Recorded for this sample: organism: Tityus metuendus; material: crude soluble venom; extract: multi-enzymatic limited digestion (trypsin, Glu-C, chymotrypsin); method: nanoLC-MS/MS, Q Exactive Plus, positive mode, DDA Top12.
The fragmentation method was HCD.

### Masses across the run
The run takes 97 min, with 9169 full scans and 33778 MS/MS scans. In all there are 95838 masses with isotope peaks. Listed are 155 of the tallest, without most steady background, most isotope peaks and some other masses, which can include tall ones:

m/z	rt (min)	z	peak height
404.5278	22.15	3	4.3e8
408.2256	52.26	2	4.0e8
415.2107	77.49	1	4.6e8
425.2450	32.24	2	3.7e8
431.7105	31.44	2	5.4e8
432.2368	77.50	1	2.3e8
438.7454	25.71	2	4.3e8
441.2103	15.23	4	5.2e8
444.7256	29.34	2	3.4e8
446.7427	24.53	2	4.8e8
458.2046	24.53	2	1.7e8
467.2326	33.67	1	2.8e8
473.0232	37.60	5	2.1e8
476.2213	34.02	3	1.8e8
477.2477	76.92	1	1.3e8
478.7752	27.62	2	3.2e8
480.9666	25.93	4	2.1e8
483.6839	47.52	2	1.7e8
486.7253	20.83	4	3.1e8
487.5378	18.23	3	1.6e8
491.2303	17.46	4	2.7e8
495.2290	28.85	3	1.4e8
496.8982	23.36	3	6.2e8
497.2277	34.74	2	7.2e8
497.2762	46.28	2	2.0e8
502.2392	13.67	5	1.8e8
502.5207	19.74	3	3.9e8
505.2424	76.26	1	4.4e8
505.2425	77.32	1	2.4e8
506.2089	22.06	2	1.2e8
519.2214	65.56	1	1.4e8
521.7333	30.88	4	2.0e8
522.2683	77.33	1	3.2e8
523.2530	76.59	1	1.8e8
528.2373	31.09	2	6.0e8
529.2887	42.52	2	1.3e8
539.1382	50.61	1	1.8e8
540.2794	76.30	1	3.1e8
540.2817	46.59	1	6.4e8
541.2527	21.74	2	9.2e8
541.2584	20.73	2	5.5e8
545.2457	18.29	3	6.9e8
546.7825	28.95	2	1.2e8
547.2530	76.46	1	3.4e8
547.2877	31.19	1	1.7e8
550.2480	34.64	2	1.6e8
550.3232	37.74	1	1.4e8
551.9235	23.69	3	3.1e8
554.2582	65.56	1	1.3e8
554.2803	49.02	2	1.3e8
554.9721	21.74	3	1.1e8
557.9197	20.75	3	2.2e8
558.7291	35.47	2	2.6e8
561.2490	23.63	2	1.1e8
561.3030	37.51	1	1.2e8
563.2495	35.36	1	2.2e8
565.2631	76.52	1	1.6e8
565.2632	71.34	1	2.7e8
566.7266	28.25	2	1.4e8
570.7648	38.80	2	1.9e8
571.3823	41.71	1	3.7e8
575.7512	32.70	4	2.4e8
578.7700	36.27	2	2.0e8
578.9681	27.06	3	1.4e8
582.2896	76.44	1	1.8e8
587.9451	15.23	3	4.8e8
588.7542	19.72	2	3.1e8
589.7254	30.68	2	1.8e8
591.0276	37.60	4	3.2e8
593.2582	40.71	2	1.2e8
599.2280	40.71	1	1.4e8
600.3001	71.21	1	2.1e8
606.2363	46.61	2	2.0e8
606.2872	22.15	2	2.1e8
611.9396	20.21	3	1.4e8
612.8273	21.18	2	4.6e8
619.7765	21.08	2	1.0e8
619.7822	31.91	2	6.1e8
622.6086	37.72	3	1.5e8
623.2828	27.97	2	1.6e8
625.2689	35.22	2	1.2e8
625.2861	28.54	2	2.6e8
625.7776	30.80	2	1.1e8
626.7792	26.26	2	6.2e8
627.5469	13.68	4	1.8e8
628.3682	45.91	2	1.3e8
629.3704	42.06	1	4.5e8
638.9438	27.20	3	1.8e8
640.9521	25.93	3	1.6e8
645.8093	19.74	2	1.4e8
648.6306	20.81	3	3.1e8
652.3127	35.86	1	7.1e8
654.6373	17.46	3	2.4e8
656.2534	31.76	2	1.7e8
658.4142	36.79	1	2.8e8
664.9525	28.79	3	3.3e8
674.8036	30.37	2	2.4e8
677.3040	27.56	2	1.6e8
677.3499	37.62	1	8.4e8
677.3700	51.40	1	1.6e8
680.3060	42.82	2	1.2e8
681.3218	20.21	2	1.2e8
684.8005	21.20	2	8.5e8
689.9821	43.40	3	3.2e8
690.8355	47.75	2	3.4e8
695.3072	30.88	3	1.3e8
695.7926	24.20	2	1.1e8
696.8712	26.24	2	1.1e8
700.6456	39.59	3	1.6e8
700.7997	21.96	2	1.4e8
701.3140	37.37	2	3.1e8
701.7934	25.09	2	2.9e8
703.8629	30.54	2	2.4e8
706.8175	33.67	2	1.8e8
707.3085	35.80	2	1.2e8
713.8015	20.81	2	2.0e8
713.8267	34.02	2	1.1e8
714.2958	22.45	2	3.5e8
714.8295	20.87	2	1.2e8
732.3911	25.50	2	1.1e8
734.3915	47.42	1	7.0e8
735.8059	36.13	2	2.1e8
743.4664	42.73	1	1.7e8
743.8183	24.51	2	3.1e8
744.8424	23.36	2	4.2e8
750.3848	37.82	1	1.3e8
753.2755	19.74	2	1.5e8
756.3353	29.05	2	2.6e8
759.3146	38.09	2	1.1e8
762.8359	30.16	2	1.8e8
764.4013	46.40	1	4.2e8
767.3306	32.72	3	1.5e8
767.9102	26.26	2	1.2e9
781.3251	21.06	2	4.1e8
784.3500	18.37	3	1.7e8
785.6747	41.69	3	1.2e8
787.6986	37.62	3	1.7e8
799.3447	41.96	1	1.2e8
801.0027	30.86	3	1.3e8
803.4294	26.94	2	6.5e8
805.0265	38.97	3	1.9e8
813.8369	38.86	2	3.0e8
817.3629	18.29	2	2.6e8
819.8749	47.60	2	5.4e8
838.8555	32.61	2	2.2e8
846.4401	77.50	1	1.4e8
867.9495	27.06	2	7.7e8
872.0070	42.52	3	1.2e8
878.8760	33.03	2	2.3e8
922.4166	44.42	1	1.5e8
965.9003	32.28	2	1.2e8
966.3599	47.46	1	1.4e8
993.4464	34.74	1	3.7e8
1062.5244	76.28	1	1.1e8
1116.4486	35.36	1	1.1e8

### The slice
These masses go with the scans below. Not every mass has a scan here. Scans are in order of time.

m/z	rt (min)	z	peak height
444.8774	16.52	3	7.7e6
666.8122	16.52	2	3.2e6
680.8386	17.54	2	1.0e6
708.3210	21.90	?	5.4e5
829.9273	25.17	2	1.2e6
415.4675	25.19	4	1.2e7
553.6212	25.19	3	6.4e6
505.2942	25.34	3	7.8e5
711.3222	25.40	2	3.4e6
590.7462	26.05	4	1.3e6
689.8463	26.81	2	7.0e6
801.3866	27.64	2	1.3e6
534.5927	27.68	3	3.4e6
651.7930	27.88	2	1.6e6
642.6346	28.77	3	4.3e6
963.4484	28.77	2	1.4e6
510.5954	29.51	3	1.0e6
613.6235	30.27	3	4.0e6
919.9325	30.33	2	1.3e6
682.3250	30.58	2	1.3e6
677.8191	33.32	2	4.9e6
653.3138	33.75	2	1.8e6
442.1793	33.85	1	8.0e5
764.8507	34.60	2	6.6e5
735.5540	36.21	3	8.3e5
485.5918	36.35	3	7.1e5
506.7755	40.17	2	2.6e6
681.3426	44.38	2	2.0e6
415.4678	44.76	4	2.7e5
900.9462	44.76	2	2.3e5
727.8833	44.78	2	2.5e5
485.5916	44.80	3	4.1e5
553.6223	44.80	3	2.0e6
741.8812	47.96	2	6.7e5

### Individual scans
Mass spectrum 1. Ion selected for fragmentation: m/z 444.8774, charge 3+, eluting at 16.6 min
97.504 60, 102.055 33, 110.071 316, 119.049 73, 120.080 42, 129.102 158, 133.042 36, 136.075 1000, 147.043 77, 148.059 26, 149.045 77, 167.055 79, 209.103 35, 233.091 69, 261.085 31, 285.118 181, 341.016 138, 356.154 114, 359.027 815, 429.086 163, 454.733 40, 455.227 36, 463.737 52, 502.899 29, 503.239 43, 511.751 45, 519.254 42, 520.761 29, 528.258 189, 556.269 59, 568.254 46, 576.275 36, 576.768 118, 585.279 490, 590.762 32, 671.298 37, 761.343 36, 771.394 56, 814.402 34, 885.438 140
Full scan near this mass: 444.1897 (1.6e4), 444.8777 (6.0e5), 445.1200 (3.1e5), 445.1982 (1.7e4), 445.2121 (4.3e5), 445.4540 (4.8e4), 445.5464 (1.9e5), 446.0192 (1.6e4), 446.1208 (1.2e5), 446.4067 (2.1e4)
Peptide candidates:
  YNERVDTVAHE | 0.99
Interpreted peaks:
* 102.055 = imm(E)
* 110.071 = imm(H)
* 136.075 = imm(Y)
* 148.059 = y1
* 209.103 = int(AH)
* 261.085 = b2-17
* 285.118 = y2
* 356.154 = y3
* 454.733 = y8-18^2
* 455.227 = y4
* 463.737 = y8^2
* 519.254 = y9-18^2
* 528.258 = y9^2
* 556.269 = y5
* 576.275 = y10-18^2
* 576.768 = y10-17^2
* 585.279 = y10^2
* 671.298 = y6

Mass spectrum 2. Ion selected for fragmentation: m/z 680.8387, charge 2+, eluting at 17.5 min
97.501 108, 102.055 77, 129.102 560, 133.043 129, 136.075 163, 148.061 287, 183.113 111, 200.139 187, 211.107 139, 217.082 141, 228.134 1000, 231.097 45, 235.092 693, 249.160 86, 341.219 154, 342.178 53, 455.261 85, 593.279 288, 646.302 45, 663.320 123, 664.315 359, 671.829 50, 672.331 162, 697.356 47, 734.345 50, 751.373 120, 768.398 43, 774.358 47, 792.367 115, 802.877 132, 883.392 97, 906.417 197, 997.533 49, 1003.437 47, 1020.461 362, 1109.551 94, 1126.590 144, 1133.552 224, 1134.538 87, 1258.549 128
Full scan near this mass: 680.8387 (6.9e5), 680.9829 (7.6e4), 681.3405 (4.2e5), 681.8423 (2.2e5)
Peptide candidates:
  LNLNNQAKTESE | 0.99
Interpreted peaks:
* 102.055 = imm(E)
* 148.061 = y1
* 200.139 = a2
* 211.107 = b2-17
* 217.082 = y2-18
* 228.134 = b2
* 231.097 = int(TE)
* 235.092 = y2
* 341.219 = b3
* 342.178 = int(NLN)
* 455.261 = b4
* 593.279 = y5
* 646.302 = y6-18
* 664.315 = y6
* 671.829 = precursor-18^2
* 672.331 = precursor-17^2
* 697.356 = b6
* 751.373 = b7-17
* 768.398 = b7
* 774.358 = y7-18
* 792.367 = y7
* 906.417 = y8
* 997.533 = b9
* 1003.437 = y9-17
* 1020.461 = y9
* 1109.551 = b10-17
* 1126.590 = b10
* 1133.552 = y10

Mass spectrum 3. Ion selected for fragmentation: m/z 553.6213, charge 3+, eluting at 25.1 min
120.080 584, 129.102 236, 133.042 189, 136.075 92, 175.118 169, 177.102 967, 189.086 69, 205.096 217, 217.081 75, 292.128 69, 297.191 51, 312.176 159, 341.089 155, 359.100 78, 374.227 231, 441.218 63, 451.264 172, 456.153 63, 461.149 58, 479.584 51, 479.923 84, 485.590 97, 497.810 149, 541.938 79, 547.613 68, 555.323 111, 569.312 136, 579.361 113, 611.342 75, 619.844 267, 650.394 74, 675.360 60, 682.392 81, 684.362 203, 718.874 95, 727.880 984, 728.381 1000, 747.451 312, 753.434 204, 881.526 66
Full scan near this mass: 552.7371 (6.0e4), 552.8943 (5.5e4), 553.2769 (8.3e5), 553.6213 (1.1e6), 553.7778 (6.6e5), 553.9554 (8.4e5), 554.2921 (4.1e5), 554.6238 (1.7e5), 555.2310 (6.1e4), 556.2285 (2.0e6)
Peptide candidates:
  GFSEEDLKAIKEHR | 0.99
Interpreted peaks:
* 120.080 = imm(F)
* 175.118 = y1
* 177.102 = a2
* 189.086 = int(SE-28)
* 205.096 = b2
* 217.081 = int(SE)
* 292.128 = b3
* 312.176 = y2
* 441.218 = y3
* 461.149 = int(SEED)
* 485.590 = y12^3
* 497.810 = y8^2
* 547.613 = precursor-18^3
* 555.323 = y9^2
* 569.312 = y4
* 619.844 = y10^2
* 675.360 = y11-18^2
* 682.392 = y5
* 684.362 = y11^2
* 718.874 = y12-18^2
* 727.880 = y12^2
* 728.381 = y12^2 13C
* 753.434 = y6
* 881.526 = y7

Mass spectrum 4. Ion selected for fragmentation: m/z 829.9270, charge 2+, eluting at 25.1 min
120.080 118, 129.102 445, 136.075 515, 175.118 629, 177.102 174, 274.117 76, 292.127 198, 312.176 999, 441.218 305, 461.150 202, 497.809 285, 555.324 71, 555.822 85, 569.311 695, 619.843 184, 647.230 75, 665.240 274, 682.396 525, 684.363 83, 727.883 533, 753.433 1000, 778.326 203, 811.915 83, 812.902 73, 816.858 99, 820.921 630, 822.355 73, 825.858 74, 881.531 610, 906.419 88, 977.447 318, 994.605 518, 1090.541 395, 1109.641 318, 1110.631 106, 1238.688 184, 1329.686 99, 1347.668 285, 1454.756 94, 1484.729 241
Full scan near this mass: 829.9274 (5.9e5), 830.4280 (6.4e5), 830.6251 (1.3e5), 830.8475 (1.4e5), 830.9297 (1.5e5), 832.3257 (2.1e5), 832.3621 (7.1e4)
The same neutral mass as scan 3, at another charge and at about the same time. The peaks in common include that scan's y5, y6, y7, y8^2, y9^2, y10^2, y11^2 and y12^2.
Peptide candidates:
  GFSEEDLKAIKEHR | 0.99
Interpreted peaks:
* 120.080 = imm(F)
* 175.118 = y1
* 177.102 = a2
* 274.117 = b3-18
* 292.127 = b3
* 312.176 = y2
* 441.218 = y3
* 461.150 = int(SEED)
* 497.809 = y8^2
* 555.324 = y9^2
* 555.822 = y9^2 13C
* 569.311 = y4
* 619.843 = y10^2
* 647.230 = b6-18
* 665.240 = b6
* 682.396 = y5
* 684.363 = y11^2
* 727.883 = y12^2
* 753.433 = y6
* 778.326 = b7
* 820.921 = precursor-18^2
* 881.531 = y7
* 906.419 = b8
* 977.447 = b9
* 994.605 = y8
* 1090.541 = b10
* 1109.641 = y9
* 1238.688 = y10
* 1329.686 = b12-18
* 1347.668 = b12
* 1454.756 = y12
* 1484.729 = b13

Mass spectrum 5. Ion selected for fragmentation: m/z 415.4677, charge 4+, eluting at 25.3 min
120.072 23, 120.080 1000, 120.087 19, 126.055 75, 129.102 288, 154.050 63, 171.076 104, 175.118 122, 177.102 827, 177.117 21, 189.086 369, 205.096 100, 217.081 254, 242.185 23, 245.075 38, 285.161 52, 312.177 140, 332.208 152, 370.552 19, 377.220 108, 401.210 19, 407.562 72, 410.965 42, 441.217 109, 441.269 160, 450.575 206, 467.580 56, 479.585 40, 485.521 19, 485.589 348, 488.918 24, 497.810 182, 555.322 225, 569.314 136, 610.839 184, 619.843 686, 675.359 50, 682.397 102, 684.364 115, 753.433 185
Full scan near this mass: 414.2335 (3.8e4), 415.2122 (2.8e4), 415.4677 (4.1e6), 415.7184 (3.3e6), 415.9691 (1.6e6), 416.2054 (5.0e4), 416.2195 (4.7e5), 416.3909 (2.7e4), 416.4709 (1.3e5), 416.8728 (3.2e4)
Same neutral mass as scan 3, in a different charge state and at about the same time. The peaks in common include that scan's y4, y5, y6, y8^2, y9^2, y10^2, y11^2 and y12^3.
Peptide candidates:
  GFSEEDLKAIKEHR | 0.99
Interpreted peaks:
* 120.080 = imm(F)
* 175.118 = y1
* 177.102 = a2
* 189.086 = int(SE-28)
* 205.096 = b2
* 217.081 = int(SE)
* 242.185 = int(LK)
* 245.075 = int(ED)
* 285.161 = y4^2
* 312.177 = y2
* 332.208 = y8^3
* 370.552 = y9^3
* 377.220 = y6^2
* 401.210 = y13^4
* 410.965 = precursor-18^4
* 441.217 = y3
* 441.269 = y7^2
* 485.589 = y12^3
* 497.810 = y8^2
* 555.322 = y9^2
* 569.314 = y4
* 610.839 = y10-18^2
* 619.843 = y10^2
* 675.359 = y11-18^2
* 682.397 = y5
* 684.364 = y11^2
* 753.433 = y6

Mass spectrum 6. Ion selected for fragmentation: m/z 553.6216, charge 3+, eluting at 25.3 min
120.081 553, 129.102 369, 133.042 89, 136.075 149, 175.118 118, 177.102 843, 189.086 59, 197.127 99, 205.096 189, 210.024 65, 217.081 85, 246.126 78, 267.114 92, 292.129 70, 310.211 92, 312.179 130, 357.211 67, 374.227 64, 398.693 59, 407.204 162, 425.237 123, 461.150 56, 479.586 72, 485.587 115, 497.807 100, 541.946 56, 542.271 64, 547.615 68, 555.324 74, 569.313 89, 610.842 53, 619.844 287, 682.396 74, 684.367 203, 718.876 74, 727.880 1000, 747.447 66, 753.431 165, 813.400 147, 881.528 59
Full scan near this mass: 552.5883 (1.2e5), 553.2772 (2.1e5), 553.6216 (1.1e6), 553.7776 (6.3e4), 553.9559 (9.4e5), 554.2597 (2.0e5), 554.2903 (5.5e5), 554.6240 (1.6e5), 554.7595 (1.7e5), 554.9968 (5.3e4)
Same precursor as scan 3 and at about the same time. The peaks in common include that scan's y6, y7, y8^2, y9^2, y10^2, y11^2, y12^2 and y12^3.
Peptide candidates:
  GFSEEDLKAIKEHR | 0.99
Interpreted peaks:
* 120.081 = imm(F)
* 175.118 = y1
* 177.102 = a2
* 189.086 = int(SE-28)
* 205.096 = b2
* 217.081 = int(SE)
* 292.129 = b3
* 312.179 = y2
* 357.211 = int(DLK)
* 461.150 = int(SEED)
* 485.587 = y12^3
* 497.807 = y8^2
* 547.615 = precursor-18^3
* 555.324 = y9^2
* 569.313 = y4
* 610.842 = y10-18^2
* 619.844 = y10^2
* 682.396 = y5
* 684.367 = y11^2
* 718.876 = y12-18^2
* 727.880 = y12^2
* 753.431 = y6
* 881.528 = y7

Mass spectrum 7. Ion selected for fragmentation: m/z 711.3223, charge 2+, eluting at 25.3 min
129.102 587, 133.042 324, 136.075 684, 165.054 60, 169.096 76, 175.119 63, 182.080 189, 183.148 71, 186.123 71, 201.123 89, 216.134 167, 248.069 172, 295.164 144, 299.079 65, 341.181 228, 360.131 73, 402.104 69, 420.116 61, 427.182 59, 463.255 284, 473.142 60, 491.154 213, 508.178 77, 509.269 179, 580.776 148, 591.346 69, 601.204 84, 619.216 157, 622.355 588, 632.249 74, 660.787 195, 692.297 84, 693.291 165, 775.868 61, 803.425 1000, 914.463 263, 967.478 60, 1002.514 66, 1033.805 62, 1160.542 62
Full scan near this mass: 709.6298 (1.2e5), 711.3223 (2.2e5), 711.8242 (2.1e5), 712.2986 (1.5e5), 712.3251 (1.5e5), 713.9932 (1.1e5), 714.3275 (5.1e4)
Peptide candidates:
  GDGSCAQPDKPALY | 0.99
Interpreted peaks:
* 136.075 = imm(Y)
* 169.096 = int(PA)
* 182.080 = y1
* 248.069 = int(GSC)
* 295.164 = y2
* 341.181 = int(PDK)
* 402.104 = b5-18
* 420.116 = b5
* 463.255 = y4
* 473.142 = b6-18
* 491.154 = b6
* 509.269 = int(PDKPA)
* 591.346 = y5
* 601.204 = b7-18
* 619.216 = b7
* 622.355 = int(PDKPAL)
* 803.425 = y7
* 914.463 = y8-17
* 1002.514 = y9

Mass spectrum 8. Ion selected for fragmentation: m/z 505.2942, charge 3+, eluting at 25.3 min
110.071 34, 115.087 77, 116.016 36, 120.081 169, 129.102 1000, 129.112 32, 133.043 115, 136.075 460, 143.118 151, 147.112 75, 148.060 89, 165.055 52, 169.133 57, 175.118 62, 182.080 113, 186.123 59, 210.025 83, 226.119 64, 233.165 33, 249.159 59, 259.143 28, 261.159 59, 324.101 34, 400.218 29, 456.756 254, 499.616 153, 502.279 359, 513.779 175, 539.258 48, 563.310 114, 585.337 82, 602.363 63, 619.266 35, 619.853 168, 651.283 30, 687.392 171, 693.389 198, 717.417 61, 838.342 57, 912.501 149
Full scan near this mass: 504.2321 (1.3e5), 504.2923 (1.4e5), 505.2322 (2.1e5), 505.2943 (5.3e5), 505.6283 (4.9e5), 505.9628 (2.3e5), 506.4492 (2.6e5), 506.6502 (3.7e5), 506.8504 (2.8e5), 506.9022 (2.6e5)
Peptide candidates:
  KFLVNPQGKPVMR | 0.99
Interpreted peaks:
* 120.081 = imm(F)
* 129.112 = imm(R)
* 175.118 = y1
* 186.123 = b3-18^2
* 226.119 = int(PQ)
* 233.165 = int(FL-28)
* 259.143 = b2-17
* 261.159 = int(FL)
* 456.756 = y8^2
* 499.616 = precursor-17^3
* 502.279 = y4
* 513.779 = y9^2
* 563.310 = y10^2
* 585.337 = b5-17
* 602.363 = b5
* 619.853 = y11^2
* 687.392 = y6
* 693.389 = y12^2
* 912.501 = y8

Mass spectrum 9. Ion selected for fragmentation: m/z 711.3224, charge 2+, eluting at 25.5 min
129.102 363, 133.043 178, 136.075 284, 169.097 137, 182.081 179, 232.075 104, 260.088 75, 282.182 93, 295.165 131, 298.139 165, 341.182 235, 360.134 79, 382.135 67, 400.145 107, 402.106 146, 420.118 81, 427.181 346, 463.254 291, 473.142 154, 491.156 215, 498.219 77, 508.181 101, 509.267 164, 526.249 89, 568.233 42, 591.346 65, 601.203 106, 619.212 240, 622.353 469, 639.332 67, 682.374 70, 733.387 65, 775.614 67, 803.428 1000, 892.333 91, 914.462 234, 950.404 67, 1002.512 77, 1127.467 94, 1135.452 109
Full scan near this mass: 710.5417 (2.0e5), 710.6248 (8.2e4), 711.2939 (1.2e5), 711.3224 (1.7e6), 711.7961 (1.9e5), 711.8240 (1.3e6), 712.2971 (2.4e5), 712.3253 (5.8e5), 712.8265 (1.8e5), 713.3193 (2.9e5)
Same precursor as scan 7 and at about the same time. The peaks in common include that scan's b6, b7, y1, y2, y4, y5, y7 and y9.
Peptide candidates:
  GDGSCAQPDKPALY | 0.99
Interpreted peaks:
* 136.075 = imm(Y)
* 169.097 = int(PA)
* 182.081 = y1
* 260.088 = int(DGS)
* 282.182 = int(PAL)
* 295.165 = y2
* 341.182 = int(PDK)
* 402.106 = b5-18
* 420.118 = b5
* 463.254 = y4
* 473.142 = b6-18
* 491.156 = b6
* 509.267 = int(PDKPA)
* 591.346 = y5
* 601.203 = b7-18
* 619.212 = b7
* 622.353 = int(PDKPAL)
* 803.428 = y7
* 914.462 = y8-17
* 1002.512 = y9
* 1127.467 = b12

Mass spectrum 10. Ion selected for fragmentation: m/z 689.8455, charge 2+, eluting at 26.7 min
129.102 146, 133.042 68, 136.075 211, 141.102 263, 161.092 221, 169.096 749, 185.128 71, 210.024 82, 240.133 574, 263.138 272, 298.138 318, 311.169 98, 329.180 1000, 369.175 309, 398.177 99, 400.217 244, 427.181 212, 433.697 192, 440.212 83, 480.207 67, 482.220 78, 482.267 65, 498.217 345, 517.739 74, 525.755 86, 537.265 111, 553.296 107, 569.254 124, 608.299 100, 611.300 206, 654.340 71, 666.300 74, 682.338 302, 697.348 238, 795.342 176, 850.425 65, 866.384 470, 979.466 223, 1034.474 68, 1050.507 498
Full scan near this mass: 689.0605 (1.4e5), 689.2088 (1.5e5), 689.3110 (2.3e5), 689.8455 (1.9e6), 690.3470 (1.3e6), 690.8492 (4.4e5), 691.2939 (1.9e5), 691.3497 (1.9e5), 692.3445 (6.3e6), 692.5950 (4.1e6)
Peptide candidates:
  LAPAEEAPAEAPAAA | 0.99
Interpreted peaks:
* 161.092 = y2
* 185.128 = b2
* 240.133 = int(APA)
* 298.138 = int(PAE)
* 311.169 = y4-18
* 329.180 = y4
* 369.175 = int(APAE)
* 400.217 = y5
* 427.181 = int(PAEE)
* 498.217 = int(PAEEA)
* 537.265 = int(PAEAPA)
* 611.300 = b6
* 654.340 = a7
* 682.338 = b7
* 697.348 = y8
* 850.425 = b9
* 979.466 = b10
* 1050.507 = b11

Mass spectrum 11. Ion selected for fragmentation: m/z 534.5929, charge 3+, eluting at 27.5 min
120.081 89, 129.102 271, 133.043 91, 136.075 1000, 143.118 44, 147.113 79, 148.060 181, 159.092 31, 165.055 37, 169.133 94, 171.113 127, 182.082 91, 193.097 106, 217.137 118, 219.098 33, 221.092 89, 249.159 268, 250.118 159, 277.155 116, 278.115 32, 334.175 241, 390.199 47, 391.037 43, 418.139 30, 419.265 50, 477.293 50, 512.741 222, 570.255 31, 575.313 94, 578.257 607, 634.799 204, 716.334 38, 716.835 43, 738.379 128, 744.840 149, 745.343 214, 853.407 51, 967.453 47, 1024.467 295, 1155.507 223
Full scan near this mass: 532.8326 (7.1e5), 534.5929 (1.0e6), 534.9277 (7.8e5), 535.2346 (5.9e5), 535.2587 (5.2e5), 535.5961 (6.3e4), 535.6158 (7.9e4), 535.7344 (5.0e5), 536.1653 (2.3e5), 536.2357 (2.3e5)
Peptide candidates:
  LGYIMGNDYGKNEK | 0.99
Interpreted peaks:
* 129.102 = y1-18
* 136.075 = imm(Y)
* 143.118 = a2
* 147.113 = y1
* 171.113 = b2
* 193.097 = int(GY-28)
* 221.092 = int(GY)
* 249.159 = int(YI-28)
* 277.155 = int(YI)
* 334.175 = b3
* 390.199 = y3
* 418.139 = int(MGND)
* 512.741 = y9^2
* 575.313 = y5
* 578.257 = y10^2
* 634.799 = y11^2
* 716.334 = y12^2
* 716.835 = y12^2 13C
* 738.379 = y6
* 744.840 = y13^2
* 745.343 = y13^2 13C
* 853.407 = y7
* 967.453 = y8
* 1024.467 = y9
* 1155.507 = y10

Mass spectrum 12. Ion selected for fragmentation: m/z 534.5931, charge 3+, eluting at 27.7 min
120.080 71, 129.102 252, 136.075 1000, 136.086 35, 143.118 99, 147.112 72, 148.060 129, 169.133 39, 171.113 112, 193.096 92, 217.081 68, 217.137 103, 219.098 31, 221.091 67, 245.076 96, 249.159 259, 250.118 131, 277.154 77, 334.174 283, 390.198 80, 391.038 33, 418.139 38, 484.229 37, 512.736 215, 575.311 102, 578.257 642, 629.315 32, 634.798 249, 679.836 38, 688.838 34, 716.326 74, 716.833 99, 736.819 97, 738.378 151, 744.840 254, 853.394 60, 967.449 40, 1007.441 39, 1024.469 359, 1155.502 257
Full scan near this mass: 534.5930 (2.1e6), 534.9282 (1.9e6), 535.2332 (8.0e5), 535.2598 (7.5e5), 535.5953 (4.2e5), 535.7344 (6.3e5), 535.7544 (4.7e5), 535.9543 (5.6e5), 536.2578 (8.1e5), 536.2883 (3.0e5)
Same precursor as scan 11 and at about the same time. Recurring here: that scan's y8, y9, y9^2, y10, y10^2, y11^2, y12^2 and y13^2.
Peptide candidates:
  LGYIMGNDYGKNEK | 0.99
Interpreted peaks:
* 129.102 = y1-18
* 136.075 = imm(Y)
* 143.118 = a2
* 147.112 = y1
* 171.113 = b2
* 193.096 = int(GY-28)
* 221.091 = int(GY)
* 249.159 = int(YI-28)
* 277.154 = int(YI)
* 334.174 = b3
* 390.198 = y3
* 418.139 = int(MGND)
* 484.229 = y8^2
* 512.736 = y9^2
* 575.311 = y5
* 578.257 = y10^2
* 634.798 = y11^2
* 716.326 = y12^2
* 716.833 = y12^2 13C
* 738.378 = y6
* 744.840 = y13^2
* 853.394 = y7
* 967.449 = y8
* 1007.441 = y9-17
* 1024.469 = y9
* 1155.502 = y10

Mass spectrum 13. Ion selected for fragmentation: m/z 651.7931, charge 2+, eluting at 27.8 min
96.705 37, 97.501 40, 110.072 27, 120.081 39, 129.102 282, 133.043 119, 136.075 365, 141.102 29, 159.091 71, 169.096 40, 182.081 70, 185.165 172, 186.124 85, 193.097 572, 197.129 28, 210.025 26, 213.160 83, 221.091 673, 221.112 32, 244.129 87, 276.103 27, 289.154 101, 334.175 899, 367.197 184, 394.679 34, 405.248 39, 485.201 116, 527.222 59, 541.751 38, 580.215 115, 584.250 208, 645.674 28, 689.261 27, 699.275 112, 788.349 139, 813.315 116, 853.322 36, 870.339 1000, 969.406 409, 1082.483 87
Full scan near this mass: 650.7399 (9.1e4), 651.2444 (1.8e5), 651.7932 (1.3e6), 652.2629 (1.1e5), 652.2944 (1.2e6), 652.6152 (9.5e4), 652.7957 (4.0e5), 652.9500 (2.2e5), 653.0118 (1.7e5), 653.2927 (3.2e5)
Peptide candidates:
  GYLVGNDGCKYN | 0.99
Interpreted peaks:
* 136.075 = imm(Y)
* 185.165 = int(LV-28)
* 193.097 = a2
* 213.160 = int(LV)
* 221.091 = b2
* 334.175 = b3
* 485.201 = y9^2
* 527.222 = y4
* 541.751 = y10^2
* 584.250 = y5
* 699.275 = y6
* 813.315 = y7
* 853.322 = y8-17
* 870.339 = y8
* 969.406 = y9
* 1082.483 = y10

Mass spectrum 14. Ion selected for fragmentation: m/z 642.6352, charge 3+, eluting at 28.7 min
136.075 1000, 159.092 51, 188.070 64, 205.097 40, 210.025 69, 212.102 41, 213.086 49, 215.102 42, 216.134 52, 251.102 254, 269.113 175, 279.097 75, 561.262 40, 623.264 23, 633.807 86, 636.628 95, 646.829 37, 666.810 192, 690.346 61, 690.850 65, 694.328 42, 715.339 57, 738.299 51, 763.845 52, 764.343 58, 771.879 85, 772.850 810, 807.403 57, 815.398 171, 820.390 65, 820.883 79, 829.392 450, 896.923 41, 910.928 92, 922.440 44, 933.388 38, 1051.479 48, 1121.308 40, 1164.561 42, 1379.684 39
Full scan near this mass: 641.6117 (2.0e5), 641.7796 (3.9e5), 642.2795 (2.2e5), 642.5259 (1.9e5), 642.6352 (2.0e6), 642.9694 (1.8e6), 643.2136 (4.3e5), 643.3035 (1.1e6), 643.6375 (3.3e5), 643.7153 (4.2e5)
Peptide candidates:
  DYSKEDINRPNPDLYS | 0.99
Interpreted peaks:
* 136.075 = imm(Y)
* 212.102 = int(PN)
* 213.086 = int(PD)
* 216.134 = int(SK)
* 251.102 = a2
* 269.113 = y2
* 279.097 = b2
* 561.262 = b9^2
* 623.264 = b5
* 636.628 = precursor-18^3
* 666.810 = b11^2
* 715.339 = b12^2
* 738.299 = b6
* 763.845 = b13-18^2
* 764.343 = b13-17^2
* 771.879 = y13-18^2
* 772.850 = b13^2
* 815.398 = y14-18^2
* 820.390 = b14-18^2
* 820.883 = b14-17^2
* 829.392 = b14^2
* 896.923 = y15-18^2
* 910.928 = b15^2

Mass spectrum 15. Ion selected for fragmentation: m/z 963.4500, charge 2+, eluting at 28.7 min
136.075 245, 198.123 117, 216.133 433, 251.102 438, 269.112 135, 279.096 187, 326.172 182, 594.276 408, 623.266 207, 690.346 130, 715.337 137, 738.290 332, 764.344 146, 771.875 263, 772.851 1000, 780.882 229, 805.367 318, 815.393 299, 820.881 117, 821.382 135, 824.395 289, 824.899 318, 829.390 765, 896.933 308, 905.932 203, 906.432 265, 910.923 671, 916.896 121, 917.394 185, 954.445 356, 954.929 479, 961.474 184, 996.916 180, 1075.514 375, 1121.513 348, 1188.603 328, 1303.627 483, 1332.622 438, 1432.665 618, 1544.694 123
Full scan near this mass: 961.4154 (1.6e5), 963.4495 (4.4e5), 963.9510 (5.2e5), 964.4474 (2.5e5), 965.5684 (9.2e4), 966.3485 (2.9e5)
The same neutral mass as scan 14, in a different charge state and at about the same time. The peaks in common include that scan's b2, b5, b6, b12^2, b13^2, b14^2, b15^2 and y2.
Peptide candidates:
  DYSKEDINRPNPDLYS | 0.99
Interpreted peaks:
* 136.075 = imm(Y)
* 198.123 = int(SK-18)
* 216.133 = int(SK)
* 251.102 = a2
* 269.112 = y2
* 279.096 = b2
* 326.172 = int(PDL)
* 594.276 = y5
* 623.266 = b5
* 715.337 = b12^2
* 738.290 = b6
* 764.344 = b13-17^2
* 771.875 = y13-18^2
* 772.851 = b13^2
* 780.882 = y13^2
* 805.367 = y7
* 815.393 = y14-18^2
* 820.881 = b14-17^2
* 821.382 = b14-17^2 13C
* 824.395 = y14^2
* 824.899 = y14^2 13C
* 829.390 = b14^2
* 896.933 = y15-18^2
* 905.932 = y15^2
* 906.432 = y15^2 13C
* 910.923 = b15^2
* 954.445 = precursor-18^2
* 954.929 = precursor-17^2
* 961.474 = y8
* 1075.514 = y9
* 1121.513 = b9
* 1188.603 = y10
* 1303.627 = y11
* 1332.622 = b11
* 1432.665 = y12
* 1544.694 = b13

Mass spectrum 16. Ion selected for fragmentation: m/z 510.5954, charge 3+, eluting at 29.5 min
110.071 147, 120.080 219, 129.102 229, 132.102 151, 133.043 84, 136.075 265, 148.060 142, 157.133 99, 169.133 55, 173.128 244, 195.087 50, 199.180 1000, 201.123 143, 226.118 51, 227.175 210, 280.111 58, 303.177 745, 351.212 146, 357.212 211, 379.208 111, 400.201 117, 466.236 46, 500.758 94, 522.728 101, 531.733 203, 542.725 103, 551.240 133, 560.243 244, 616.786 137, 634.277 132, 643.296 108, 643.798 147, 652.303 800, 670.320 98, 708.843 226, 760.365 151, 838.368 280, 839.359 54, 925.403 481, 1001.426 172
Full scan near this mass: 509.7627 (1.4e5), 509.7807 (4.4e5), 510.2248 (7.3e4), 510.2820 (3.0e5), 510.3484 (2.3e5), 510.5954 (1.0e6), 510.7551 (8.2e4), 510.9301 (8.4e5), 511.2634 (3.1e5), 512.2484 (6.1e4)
Peptide candidates:
  IIALGHSGFSEDQR | 0.99
Interpreted peaks:
* 110.071 = imm(H)
* 120.080 = imm(F)
* 195.087 = int(GH)
* 199.180 = a2
* 227.175 = b2
* 303.177 = y2
* 379.208 = int(ALGH)
* 522.728 = y9-18^2
* 531.733 = y9^2
* 551.240 = y10-18^2
* 560.243 = y10^2
* 616.786 = y11^2
* 634.277 = y5
* 643.296 = y12-18^2
* 643.798 = y12-18^2 13C
* 652.303 = y12^2
* 708.843 = y13^2
* 838.368 = y7
* 925.403 = y8

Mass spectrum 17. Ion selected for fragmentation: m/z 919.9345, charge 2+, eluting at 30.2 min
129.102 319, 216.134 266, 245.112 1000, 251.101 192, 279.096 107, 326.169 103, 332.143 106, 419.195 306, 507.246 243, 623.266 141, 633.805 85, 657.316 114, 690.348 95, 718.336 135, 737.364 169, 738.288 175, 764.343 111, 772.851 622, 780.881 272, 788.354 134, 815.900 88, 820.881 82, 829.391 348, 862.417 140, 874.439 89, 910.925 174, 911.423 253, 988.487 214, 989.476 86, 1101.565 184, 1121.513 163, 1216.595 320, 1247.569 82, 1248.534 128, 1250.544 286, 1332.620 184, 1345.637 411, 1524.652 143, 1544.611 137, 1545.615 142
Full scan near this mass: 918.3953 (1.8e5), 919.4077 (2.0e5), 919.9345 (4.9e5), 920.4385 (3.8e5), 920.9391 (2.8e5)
Against scan 14, this peptide measures about 87.03 Da lighter. The peaks in common include scan 14's b2, b5, b6, b13^2 and b14^2.
Peptide candidates:
  DYSKEDINRPNPDLY | 0.99
Interpreted peaks:
* 216.134 = int(SK)
* 251.101 = a2
* 279.096 = b2
* 326.169 = int(PDL)
* 507.246 = y4
* 623.266 = b5
* 718.336 = y6
* 737.364 = y12^2
* 738.288 = b6
* 764.343 = b13-17^2
* 772.851 = b13^2
* 780.881 = y13^2
* 820.881 = b14-17^2
* 829.391 = b14^2
* 862.417 = y14^2
* 874.439 = y7
* 910.925 = precursor-18^2
* 911.423 = precursor-17^2
* 988.487 = y8
* 1101.565 = y9
* 1121.513 = b9
* 1216.595 = y10
* 1332.620 = b11
* 1345.637 = y11

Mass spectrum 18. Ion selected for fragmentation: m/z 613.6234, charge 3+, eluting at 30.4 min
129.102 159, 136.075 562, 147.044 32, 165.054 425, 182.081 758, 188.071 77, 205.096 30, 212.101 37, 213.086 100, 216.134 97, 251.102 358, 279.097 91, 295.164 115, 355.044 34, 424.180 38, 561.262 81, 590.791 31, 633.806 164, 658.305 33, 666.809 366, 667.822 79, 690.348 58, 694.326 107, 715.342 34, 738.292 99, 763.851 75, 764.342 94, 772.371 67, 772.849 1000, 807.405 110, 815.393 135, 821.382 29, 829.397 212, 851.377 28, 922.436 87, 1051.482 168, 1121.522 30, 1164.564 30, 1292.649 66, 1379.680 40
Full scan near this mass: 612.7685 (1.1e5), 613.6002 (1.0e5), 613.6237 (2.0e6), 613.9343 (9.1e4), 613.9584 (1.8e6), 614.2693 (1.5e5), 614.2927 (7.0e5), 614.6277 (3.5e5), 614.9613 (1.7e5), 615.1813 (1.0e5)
The same neutral mass as scan 17, at another charge and at about the same time. The peaks in common include scan 17's b2, b6, b9, b13^2 and b14^2.
Peptide candidates:
  DYSKEDINRPNPDLY | 0.99
Interpreted peaks:
* 136.075 = imm(Y)
* 182.081 = y1
* 212.101 = int(PN)
* 213.086 = int(PD)
* 216.134 = int(SK)
* 251.102 = a2
* 279.097 = b2
* 295.164 = y2
* 424.180 = int(PNPD)
* 561.262 = b9^2
* 658.305 = b11-17^2
* 666.809 = b11^2
* 715.342 = b12^2
* 738.292 = b6
* 763.851 = b13-18^2
* 764.342 = b13-17^2
* 772.371 = y13-17^2
* 772.849 = b13^2
* 829.397 = b14^2
* 851.377 = b7
* 1121.522 = b9

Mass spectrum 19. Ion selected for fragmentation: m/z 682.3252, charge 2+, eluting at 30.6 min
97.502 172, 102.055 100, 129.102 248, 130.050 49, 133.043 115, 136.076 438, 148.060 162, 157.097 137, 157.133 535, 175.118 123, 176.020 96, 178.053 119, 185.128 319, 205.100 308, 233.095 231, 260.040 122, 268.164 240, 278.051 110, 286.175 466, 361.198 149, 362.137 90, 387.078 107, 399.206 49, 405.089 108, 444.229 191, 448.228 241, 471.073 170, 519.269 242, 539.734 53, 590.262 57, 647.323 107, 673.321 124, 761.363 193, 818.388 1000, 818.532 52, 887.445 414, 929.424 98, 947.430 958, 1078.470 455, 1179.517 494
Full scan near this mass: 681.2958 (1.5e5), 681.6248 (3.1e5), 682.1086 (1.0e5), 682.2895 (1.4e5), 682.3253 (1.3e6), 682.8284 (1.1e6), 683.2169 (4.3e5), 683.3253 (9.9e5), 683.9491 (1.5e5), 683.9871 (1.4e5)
Peptide candidates:
  ALTMEGNQASWR | 0.99
Interpreted peaks:
* 102.055 = imm(E)
* 157.133 = a2
* 175.118 = y1
* 185.128 = b2
* 205.100 = int(TM-28)
* 233.095 = int(TM)
* 268.164 = b3-18
* 286.175 = b3
* 361.198 = y2
* 362.137 = int(TME)
* 399.206 = b4-18
* 448.228 = y3
* 519.269 = y4
* 539.734 = y9^2
* 590.262 = y10^2
* 647.323 = y5
* 673.321 = precursor-18^2
* 761.363 = y6
* 818.388 = y7
* 929.424 = y8-18
* 947.430 = y8
* 1078.470 = y9
* 1179.517 = y10

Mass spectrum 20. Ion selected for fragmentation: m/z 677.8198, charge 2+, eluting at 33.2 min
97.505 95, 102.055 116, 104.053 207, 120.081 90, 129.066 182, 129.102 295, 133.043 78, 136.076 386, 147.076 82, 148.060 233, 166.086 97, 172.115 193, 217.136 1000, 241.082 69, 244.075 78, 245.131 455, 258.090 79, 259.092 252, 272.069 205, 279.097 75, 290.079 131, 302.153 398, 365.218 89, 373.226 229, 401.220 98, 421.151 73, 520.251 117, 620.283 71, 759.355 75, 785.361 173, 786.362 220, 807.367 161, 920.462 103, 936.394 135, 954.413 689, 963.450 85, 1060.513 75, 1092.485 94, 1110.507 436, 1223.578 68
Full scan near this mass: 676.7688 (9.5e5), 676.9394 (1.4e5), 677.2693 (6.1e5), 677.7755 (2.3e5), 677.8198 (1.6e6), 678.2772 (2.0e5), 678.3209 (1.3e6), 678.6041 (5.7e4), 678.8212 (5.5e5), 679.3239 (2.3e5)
Peptide candidates:
  MLGVPHDGIGTEE | 0.99
Interpreted peaks:
* 102.055 = imm(E)
* 104.053 = imm(M)
* 148.060 = y1
* 217.136 = a2
* 245.131 = b2
* 259.092 = y2-18
* 302.153 = b3
* 373.226 = a4
* 401.220 = b4
* 520.251 = int(PHDGI)
* 920.462 = b9
* 936.394 = y9-18
* 954.413 = y9
* 1060.513 = b11-18
* 1092.485 = y11-18
* 1110.507 = y11
* 1223.578 = y12

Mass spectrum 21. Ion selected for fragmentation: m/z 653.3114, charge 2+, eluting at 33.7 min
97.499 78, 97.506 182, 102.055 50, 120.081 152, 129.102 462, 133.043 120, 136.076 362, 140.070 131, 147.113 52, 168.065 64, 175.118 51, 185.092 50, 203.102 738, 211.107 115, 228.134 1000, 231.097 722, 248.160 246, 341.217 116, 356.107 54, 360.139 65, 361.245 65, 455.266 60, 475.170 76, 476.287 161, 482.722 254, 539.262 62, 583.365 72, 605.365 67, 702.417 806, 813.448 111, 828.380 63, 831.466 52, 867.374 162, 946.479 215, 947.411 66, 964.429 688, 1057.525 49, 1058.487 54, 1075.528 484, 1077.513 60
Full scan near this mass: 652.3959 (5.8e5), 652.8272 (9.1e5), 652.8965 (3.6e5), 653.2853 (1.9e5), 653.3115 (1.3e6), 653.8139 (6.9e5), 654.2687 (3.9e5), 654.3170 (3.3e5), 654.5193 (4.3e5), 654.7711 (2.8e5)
Peptide candidates:
  TEEDEPPFIKT | 0.98
Interpreted peaks:
* 102.055 = y1-18
* 120.081 = imm(F)
* 203.102 = a2
* 231.097 = b2
* 248.160 = y2
* 360.139 = b3
* 361.245 = y3
* 455.266 = int(PPFI)
* 475.170 = b4
* 605.365 = y5
* 702.417 = y6
* 813.448 = y7-18
* 831.466 = y7
* 946.479 = y8
* 1057.525 = y9-18
* 1075.528 = y9

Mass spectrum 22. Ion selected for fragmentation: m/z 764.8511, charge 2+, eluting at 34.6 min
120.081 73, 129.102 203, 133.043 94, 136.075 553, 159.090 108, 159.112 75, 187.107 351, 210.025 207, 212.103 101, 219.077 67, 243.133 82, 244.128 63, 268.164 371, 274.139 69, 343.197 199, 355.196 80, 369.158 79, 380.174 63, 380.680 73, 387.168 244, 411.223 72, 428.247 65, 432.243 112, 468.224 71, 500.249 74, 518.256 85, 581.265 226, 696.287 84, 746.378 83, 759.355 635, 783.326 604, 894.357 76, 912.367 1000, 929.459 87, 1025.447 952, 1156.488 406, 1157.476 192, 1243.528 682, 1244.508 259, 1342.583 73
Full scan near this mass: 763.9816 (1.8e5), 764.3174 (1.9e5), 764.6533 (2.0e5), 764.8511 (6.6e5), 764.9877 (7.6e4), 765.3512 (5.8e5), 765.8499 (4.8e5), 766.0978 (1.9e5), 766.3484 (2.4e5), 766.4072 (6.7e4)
Peptide candidates:
  VSVSMIESDYNER | 0.99
Interpreted peaks:
* 136.075 = imm(Y)
* 159.112 = a2
* 187.107 = b2
* 219.077 = int(SM)
* 243.133 = int(IE)
* 268.164 = b3-18
* 274.139 = int(SVS)
* 355.196 = b4-18
* 581.265 = y4
* 696.287 = y5
* 746.378 = b7
* 783.326 = y6
* 894.357 = y7-18
* 912.367 = y7
* 1025.447 = y8
* 1156.488 = y9
* 1243.528 = y10
* 1342.583 = y11

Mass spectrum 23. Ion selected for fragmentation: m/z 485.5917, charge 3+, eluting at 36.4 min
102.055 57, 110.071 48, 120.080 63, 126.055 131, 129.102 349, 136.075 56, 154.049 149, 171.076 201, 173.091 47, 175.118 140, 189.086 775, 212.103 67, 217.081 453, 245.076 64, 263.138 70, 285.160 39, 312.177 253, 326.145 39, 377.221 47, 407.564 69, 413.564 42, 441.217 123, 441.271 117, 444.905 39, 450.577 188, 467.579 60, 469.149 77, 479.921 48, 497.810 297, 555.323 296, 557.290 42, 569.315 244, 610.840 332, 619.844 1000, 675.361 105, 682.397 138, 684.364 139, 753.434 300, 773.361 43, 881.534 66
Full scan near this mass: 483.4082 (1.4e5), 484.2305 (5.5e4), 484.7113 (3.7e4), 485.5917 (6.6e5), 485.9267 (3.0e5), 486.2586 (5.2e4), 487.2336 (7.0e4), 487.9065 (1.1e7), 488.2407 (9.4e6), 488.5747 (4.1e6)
Relative to scan 4, the neutral mass is about 204.09 Da lighter. Recurring here: scan 4's y4, y5, y6, y7, y8^2, y9^2, y10^2 and y11^2. Shifted by that mass: scan 4's b9 to 773.361 (b7 here).
Peptide candidates:
  SEEDLKAIKEHR | 0.99
Interpreted peaks:
* 102.055 = imm(E)
* 110.071 = imm(H)
* 175.118 = y1
* 189.086 = a2
* 217.081 = b2
* 245.076 = int(ED)
* 285.160 = y4^2
* 312.177 = y2
* 377.221 = y6^2
* 413.564 = y10^3
* 441.217 = y3
* 441.271 = y7^2
* 497.810 = y8^2
* 555.323 = y9^2
* 569.315 = y4
* 610.840 = y10-18^2
* 619.844 = y10^2
* 675.361 = y11-18^2
* 682.397 = y5
* 684.364 = y11^2
* 753.434 = y6
* 773.361 = b7
* 881.534 = y7

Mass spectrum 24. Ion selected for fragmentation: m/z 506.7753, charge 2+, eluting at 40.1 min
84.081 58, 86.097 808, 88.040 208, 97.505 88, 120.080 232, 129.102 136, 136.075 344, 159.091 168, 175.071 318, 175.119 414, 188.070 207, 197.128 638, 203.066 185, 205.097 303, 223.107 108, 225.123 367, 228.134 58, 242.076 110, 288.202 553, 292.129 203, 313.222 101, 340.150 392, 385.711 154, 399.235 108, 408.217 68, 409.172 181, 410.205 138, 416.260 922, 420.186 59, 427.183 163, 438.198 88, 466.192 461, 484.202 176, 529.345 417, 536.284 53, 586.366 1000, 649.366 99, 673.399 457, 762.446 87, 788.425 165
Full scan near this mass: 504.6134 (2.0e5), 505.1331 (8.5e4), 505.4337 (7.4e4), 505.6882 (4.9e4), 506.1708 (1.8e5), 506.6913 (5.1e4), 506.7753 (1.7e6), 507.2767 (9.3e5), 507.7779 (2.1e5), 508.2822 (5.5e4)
Peptide candidates:
  (-17.03)-QLDSGIQLR | 0.80
  (-17.03)-QLDSGLQLR | 0.15
Interpreted peaks (best match):
* 86.097 = imm(L/I)
* 88.040 = imm(D)
* 175.071 = int(DS-28)
* 175.119 = y1
* 197.128 = a2
* 203.066 = int(DS)
* 225.123 = b2
* 288.202 = y2
* 340.150 = b3
* 385.711 = y7-18^2
* 399.235 = y3-17
* 409.172 = b4-18
* 416.260 = y3
* 427.183 = b4
* 466.192 = b5-18
* 484.202 = b5
* 529.345 = y4
* 586.366 = y5
* 673.399 = y6
* 788.425 = y7

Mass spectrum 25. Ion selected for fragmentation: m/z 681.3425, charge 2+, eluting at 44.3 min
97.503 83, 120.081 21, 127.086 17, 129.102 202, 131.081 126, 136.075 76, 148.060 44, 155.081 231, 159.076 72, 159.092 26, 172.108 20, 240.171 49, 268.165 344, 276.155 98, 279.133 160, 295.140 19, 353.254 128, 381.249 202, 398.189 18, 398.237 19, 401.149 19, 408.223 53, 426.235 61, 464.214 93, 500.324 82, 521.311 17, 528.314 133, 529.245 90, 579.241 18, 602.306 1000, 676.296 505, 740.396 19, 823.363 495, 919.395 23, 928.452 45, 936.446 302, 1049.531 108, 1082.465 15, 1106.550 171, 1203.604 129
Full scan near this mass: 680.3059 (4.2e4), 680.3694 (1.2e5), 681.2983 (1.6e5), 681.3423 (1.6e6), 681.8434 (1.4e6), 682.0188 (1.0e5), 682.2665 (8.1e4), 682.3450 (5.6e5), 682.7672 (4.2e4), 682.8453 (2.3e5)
Peptide candidates:
  SAPGLIFPDGMKE | 0.99
Interpreted peaks:
* 120.081 = imm(F)
* 127.086 = int(PG-28)
* 131.081 = a2
* 148.060 = y1
* 155.081 = int(PG)
* 159.076 = b2
* 268.165 = int(PGL)
* 276.155 = y2
* 295.140 = b4-18
* 381.249 = int(PGLI)
* 398.237 = a5
* 401.149 = int(PDGM)
* 408.223 = b5-18
* 426.235 = b5
* 464.214 = y4
* 521.311 = b6-18
* 528.314 = int(PGLIF)
* 529.245 = int(PDGMK)
* 579.241 = y5
* 602.306 = y11^2
* 676.296 = y6
* 823.363 = y7
* 936.446 = y8
* 1049.531 = y9
* 1106.550 = y10
* 1203.604 = y11

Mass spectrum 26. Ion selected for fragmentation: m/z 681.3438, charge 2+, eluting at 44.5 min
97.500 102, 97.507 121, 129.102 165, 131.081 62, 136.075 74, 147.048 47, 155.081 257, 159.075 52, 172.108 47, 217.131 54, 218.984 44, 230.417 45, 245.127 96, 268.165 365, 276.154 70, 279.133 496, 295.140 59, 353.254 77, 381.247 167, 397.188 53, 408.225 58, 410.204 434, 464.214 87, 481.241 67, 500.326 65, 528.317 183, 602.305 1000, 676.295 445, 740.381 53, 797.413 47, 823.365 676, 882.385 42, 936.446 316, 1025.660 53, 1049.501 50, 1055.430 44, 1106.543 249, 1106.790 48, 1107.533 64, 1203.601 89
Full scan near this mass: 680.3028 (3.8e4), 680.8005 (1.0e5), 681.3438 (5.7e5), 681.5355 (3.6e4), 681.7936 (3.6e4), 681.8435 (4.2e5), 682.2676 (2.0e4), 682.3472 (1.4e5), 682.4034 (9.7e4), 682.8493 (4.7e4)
Same precursor as scan 25 and at about the same time. Recurring here: that scan's y2, y4, y6, y7, y8, y10, y11 and y11^2.
Peptide candidates:
  SAPGLIFPDGMKE | 0.99
Interpreted peaks:
* 131.081 = a2
* 155.081 = int(PG)
* 159.075 = b2
* 217.131 = int(FP-28)
* 245.127 = int(FP)
* 268.165 = int(PGL)
* 276.154 = y2
* 295.140 = b4-18
* 381.247 = int(PGLI)
* 408.225 = b5-18
* 464.214 = y4
* 528.317 = int(PGLIF)
* 602.305 = y11^2
* 676.295 = y6
* 823.365 = y7
* 936.446 = y8
* 1106.543 = y10
* 1203.601 = y11

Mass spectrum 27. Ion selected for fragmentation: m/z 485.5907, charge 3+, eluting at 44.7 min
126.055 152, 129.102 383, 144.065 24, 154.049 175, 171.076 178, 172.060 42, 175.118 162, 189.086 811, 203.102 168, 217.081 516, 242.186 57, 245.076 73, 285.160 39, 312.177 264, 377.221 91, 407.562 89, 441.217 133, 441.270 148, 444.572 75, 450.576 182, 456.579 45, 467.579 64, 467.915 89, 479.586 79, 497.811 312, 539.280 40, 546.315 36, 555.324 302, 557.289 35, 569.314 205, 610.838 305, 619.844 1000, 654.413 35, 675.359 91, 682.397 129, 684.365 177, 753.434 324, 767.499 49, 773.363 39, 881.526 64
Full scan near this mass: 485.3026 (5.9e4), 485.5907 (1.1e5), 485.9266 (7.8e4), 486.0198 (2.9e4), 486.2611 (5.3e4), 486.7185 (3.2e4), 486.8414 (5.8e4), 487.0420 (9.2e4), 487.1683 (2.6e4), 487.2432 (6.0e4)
Same precursor as scan 23, but 8 min later. The peaks in common include that scan's y6, y6^2, y7, y7^2, y8^2, y9^2, y10^2 and y11^2.
Peptide candidates:
  SEEDLKAIKEHR | 0.99
Interpreted peaks:
* 175.118 = y1
* 189.086 = a2
* 217.081 = b2
* 242.186 = int(LK)
* 245.076 = int(ED)
* 285.160 = y4^2
* 312.177 = y2
* 377.221 = y6^2
* 441.217 = y3
* 441.270 = y7^2
* 456.579 = y11^3
* 479.586 = precursor-18^3
* 497.811 = y8^2
* 546.315 = y9-18^2
* 555.324 = y9^2
* 569.314 = y4
* 610.838 = y10-18^2
* 619.844 = y10^2
* 675.359 = y11-18^2
* 682.397 = y5
* 684.365 = y11^2
* 753.434 = y6
* 773.363 = b7
* 881.526 = y7

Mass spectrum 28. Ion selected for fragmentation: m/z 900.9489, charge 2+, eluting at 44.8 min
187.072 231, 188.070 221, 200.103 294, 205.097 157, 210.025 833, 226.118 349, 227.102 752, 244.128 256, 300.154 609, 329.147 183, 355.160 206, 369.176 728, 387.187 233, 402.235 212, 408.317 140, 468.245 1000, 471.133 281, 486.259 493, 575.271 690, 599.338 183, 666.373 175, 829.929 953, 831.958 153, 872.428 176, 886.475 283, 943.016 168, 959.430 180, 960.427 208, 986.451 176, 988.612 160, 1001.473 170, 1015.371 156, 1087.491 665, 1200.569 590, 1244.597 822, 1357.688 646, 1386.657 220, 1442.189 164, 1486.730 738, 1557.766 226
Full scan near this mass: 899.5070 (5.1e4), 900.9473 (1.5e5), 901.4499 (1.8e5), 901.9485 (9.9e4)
Peptide candidates:
  DAISVLTDGDKEIEAQP | 0.99
Interpreted peaks:
* 187.072 = b2
* 200.103 = int(AQ)
* 226.118 = y2-18
* 227.102 = y2-17
* 244.128 = y2
* 300.154 = b3
* 329.147 = int(EAQ)
* 369.176 = b4-18
* 387.187 = b4
* 468.245 = b5-18
* 486.259 = b5
* 599.338 = b6
* 872.428 = b9
* 1244.597 = b12
* 1357.688 = b13
* 1486.730 = b14
* 1557.766 = b15

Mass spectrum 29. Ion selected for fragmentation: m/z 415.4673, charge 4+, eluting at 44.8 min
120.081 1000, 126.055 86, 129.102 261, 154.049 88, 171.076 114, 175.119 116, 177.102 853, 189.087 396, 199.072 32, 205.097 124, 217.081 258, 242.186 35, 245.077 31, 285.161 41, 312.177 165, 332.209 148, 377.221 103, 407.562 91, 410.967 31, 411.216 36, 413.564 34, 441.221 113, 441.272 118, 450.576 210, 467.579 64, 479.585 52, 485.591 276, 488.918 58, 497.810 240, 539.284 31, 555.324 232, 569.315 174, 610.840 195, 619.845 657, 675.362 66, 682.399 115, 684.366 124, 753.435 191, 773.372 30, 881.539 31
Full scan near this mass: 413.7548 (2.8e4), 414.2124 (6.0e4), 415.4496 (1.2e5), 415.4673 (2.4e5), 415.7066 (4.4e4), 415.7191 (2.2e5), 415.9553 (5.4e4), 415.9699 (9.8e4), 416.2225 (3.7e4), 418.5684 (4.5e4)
Same neutral mass as scan 4, in a different charge state, but 20 min later. Recurring here: that scan's y3, y4, y5, y6, y8^2, y9^2, y10^2 and y11^2.
Peptide candidates:
  GFSEEDLKAIKEHR | 0.99
Interpreted peaks:
* 120.081 = imm(F)
* 175.119 = y1
* 177.102 = a2
* 189.087 = int(SE-28)
* 199.072 = int(SE-18)
* 205.097 = b2
* 217.081 = int(SE)
* 242.186 = int(LK)
* 245.077 = int(ED)
* 285.161 = y4^2
* 312.177 = y2
* 332.209 = y8^3
* 377.221 = y6^2
* 410.967 = precursor-18^4
* 411.216 = precursor-18^4 13C
* 413.564 = y10^3
* 441.221 = y3
* 441.272 = y7^2
* 485.591 = y12^3
* 497.810 = y8^2
* 555.324 = y9^2
* 569.315 = y4
* 610.840 = y10-18^2
* 619.845 = y10^2
* 675.362 = y11-18^2
* 682.399 = y5
* 684.366 = y11^2
* 753.435 = y6

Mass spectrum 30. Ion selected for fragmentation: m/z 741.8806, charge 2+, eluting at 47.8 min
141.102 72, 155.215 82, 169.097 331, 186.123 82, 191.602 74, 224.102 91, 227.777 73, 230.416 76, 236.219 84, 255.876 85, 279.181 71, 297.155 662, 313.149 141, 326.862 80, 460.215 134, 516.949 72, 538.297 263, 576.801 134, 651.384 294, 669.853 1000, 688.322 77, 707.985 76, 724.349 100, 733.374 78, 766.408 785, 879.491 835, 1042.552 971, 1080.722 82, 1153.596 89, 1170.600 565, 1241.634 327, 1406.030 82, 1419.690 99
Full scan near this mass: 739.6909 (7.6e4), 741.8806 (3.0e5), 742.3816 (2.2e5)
Peptide candidates:
  GSPAQYLDISYIR | 0.99
Interpreted peaks:
* 141.102 = int(PA-28)
* 169.097 = int(PA)
* 224.102 = b3-18
* 297.155 = int(PAQ)
* 313.149 = b4
* 460.215 = int(PAQY)
* 538.297 = y4
* 576.801 = y9-18^2
* 651.384 = y5
* 669.853 = y11^2
* 688.322 = int(PAQYLD)
* 733.374 = precursor-17^2
* 766.408 = y6
* 879.491 = y7
* 1042.552 = y8
* 1153.596 = y9-17
* 1170.600 = y9
* 1241.634 = y10

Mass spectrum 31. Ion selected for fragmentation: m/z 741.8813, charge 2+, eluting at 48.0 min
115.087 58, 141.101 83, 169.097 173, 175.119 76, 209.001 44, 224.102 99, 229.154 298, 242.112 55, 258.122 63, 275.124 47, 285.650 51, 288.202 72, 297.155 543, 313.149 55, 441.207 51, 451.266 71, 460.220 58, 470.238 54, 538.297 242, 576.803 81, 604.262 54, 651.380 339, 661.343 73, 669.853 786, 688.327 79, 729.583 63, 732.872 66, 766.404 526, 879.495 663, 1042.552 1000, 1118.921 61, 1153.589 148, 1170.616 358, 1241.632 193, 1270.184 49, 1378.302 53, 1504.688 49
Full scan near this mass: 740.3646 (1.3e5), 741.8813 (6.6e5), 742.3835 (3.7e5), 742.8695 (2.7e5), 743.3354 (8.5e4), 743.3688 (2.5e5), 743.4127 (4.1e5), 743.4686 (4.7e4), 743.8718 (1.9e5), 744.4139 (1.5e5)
Same precursor as scan 30 and at about the same time. Recurring here: that scan's y4, y5, y6, y7, y8, y9, y10 and y11^2.
Peptide candidates:
  GSPAQYLDISYIR | 0.99
Interpreted peaks:
* 141.101 = int(PA-28)
* 169.097 = int(PA)
* 175.119 = y1
* 224.102 = b3-18
* 242.112 = b3
* 288.202 = y2
* 297.155 = int(PAQ)
* 313.149 = b4
* 441.207 = b5
* 451.266 = y3
* 460.220 = int(PAQY)
* 538.297 = y4
* 576.803 = y9-18^2
* 604.262 = b6
* 651.380 = y5
* 661.343 = y11-17^2
* 669.853 = y11^2
* 688.327 = int(PAQYLD)
* 732.872 = precursor-18^2
* 766.404 = y6
* 879.495 = y7
* 1042.552 = y8
* 1153.589 = y9-17
* 1170.616 = y9
* 1241.632 = y10

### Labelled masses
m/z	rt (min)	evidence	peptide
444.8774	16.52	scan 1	YNERVDTVAHE
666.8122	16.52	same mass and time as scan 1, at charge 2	YNERVDTVAHE
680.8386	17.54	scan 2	LNLNNQAKTESE
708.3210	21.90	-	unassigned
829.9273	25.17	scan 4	GFSEEDLKAIKEHR
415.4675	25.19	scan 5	GFSEEDLKAIKEHR
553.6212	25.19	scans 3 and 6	GFSEEDLKAIKEHR
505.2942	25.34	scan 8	KFLVNPQGKPVMR
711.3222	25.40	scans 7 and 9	GDGSCAQPDKPALY
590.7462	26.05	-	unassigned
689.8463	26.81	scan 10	LAPAEEAPAEAPAAA
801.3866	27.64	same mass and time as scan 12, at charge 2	LGYIMGNDYGKNEK
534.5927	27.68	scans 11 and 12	LGYIMGNDYGKNEK
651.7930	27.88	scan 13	GYLVGNDGCKYN
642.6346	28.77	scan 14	DYSKEDINRPNPDLYS
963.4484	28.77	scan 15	DYSKEDINRPNPDLYS
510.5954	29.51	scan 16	IIALGHSGFSEDQR
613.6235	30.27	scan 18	DYSKEDINRPNPDLY
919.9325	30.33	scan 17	DYSKEDINRPNPDLY
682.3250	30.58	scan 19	ALTMEGNQASWR
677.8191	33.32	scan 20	MLGVPHDGIGTEE
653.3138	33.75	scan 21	TEEDEPPFIKT
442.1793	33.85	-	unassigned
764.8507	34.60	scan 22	VSVSMIESDYNER
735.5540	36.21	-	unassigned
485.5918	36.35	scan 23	SEEDLKAIKEHR
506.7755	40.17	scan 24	(-17.03)-QLDSGIQLR (I or L uncertain)
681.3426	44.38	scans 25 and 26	SAPGLIFPDGMKE
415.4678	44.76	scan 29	GFSEEDLKAIKEHR
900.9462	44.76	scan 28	DAISVLTDGDKEIEAQP
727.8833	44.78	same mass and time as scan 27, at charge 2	SEEDLKAIKEHR
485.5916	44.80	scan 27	SEEDLKAIKEHR
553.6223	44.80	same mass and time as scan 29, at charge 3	GFSEEDLKAIKEHR
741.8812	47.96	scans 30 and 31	GSPAQYLDISYIR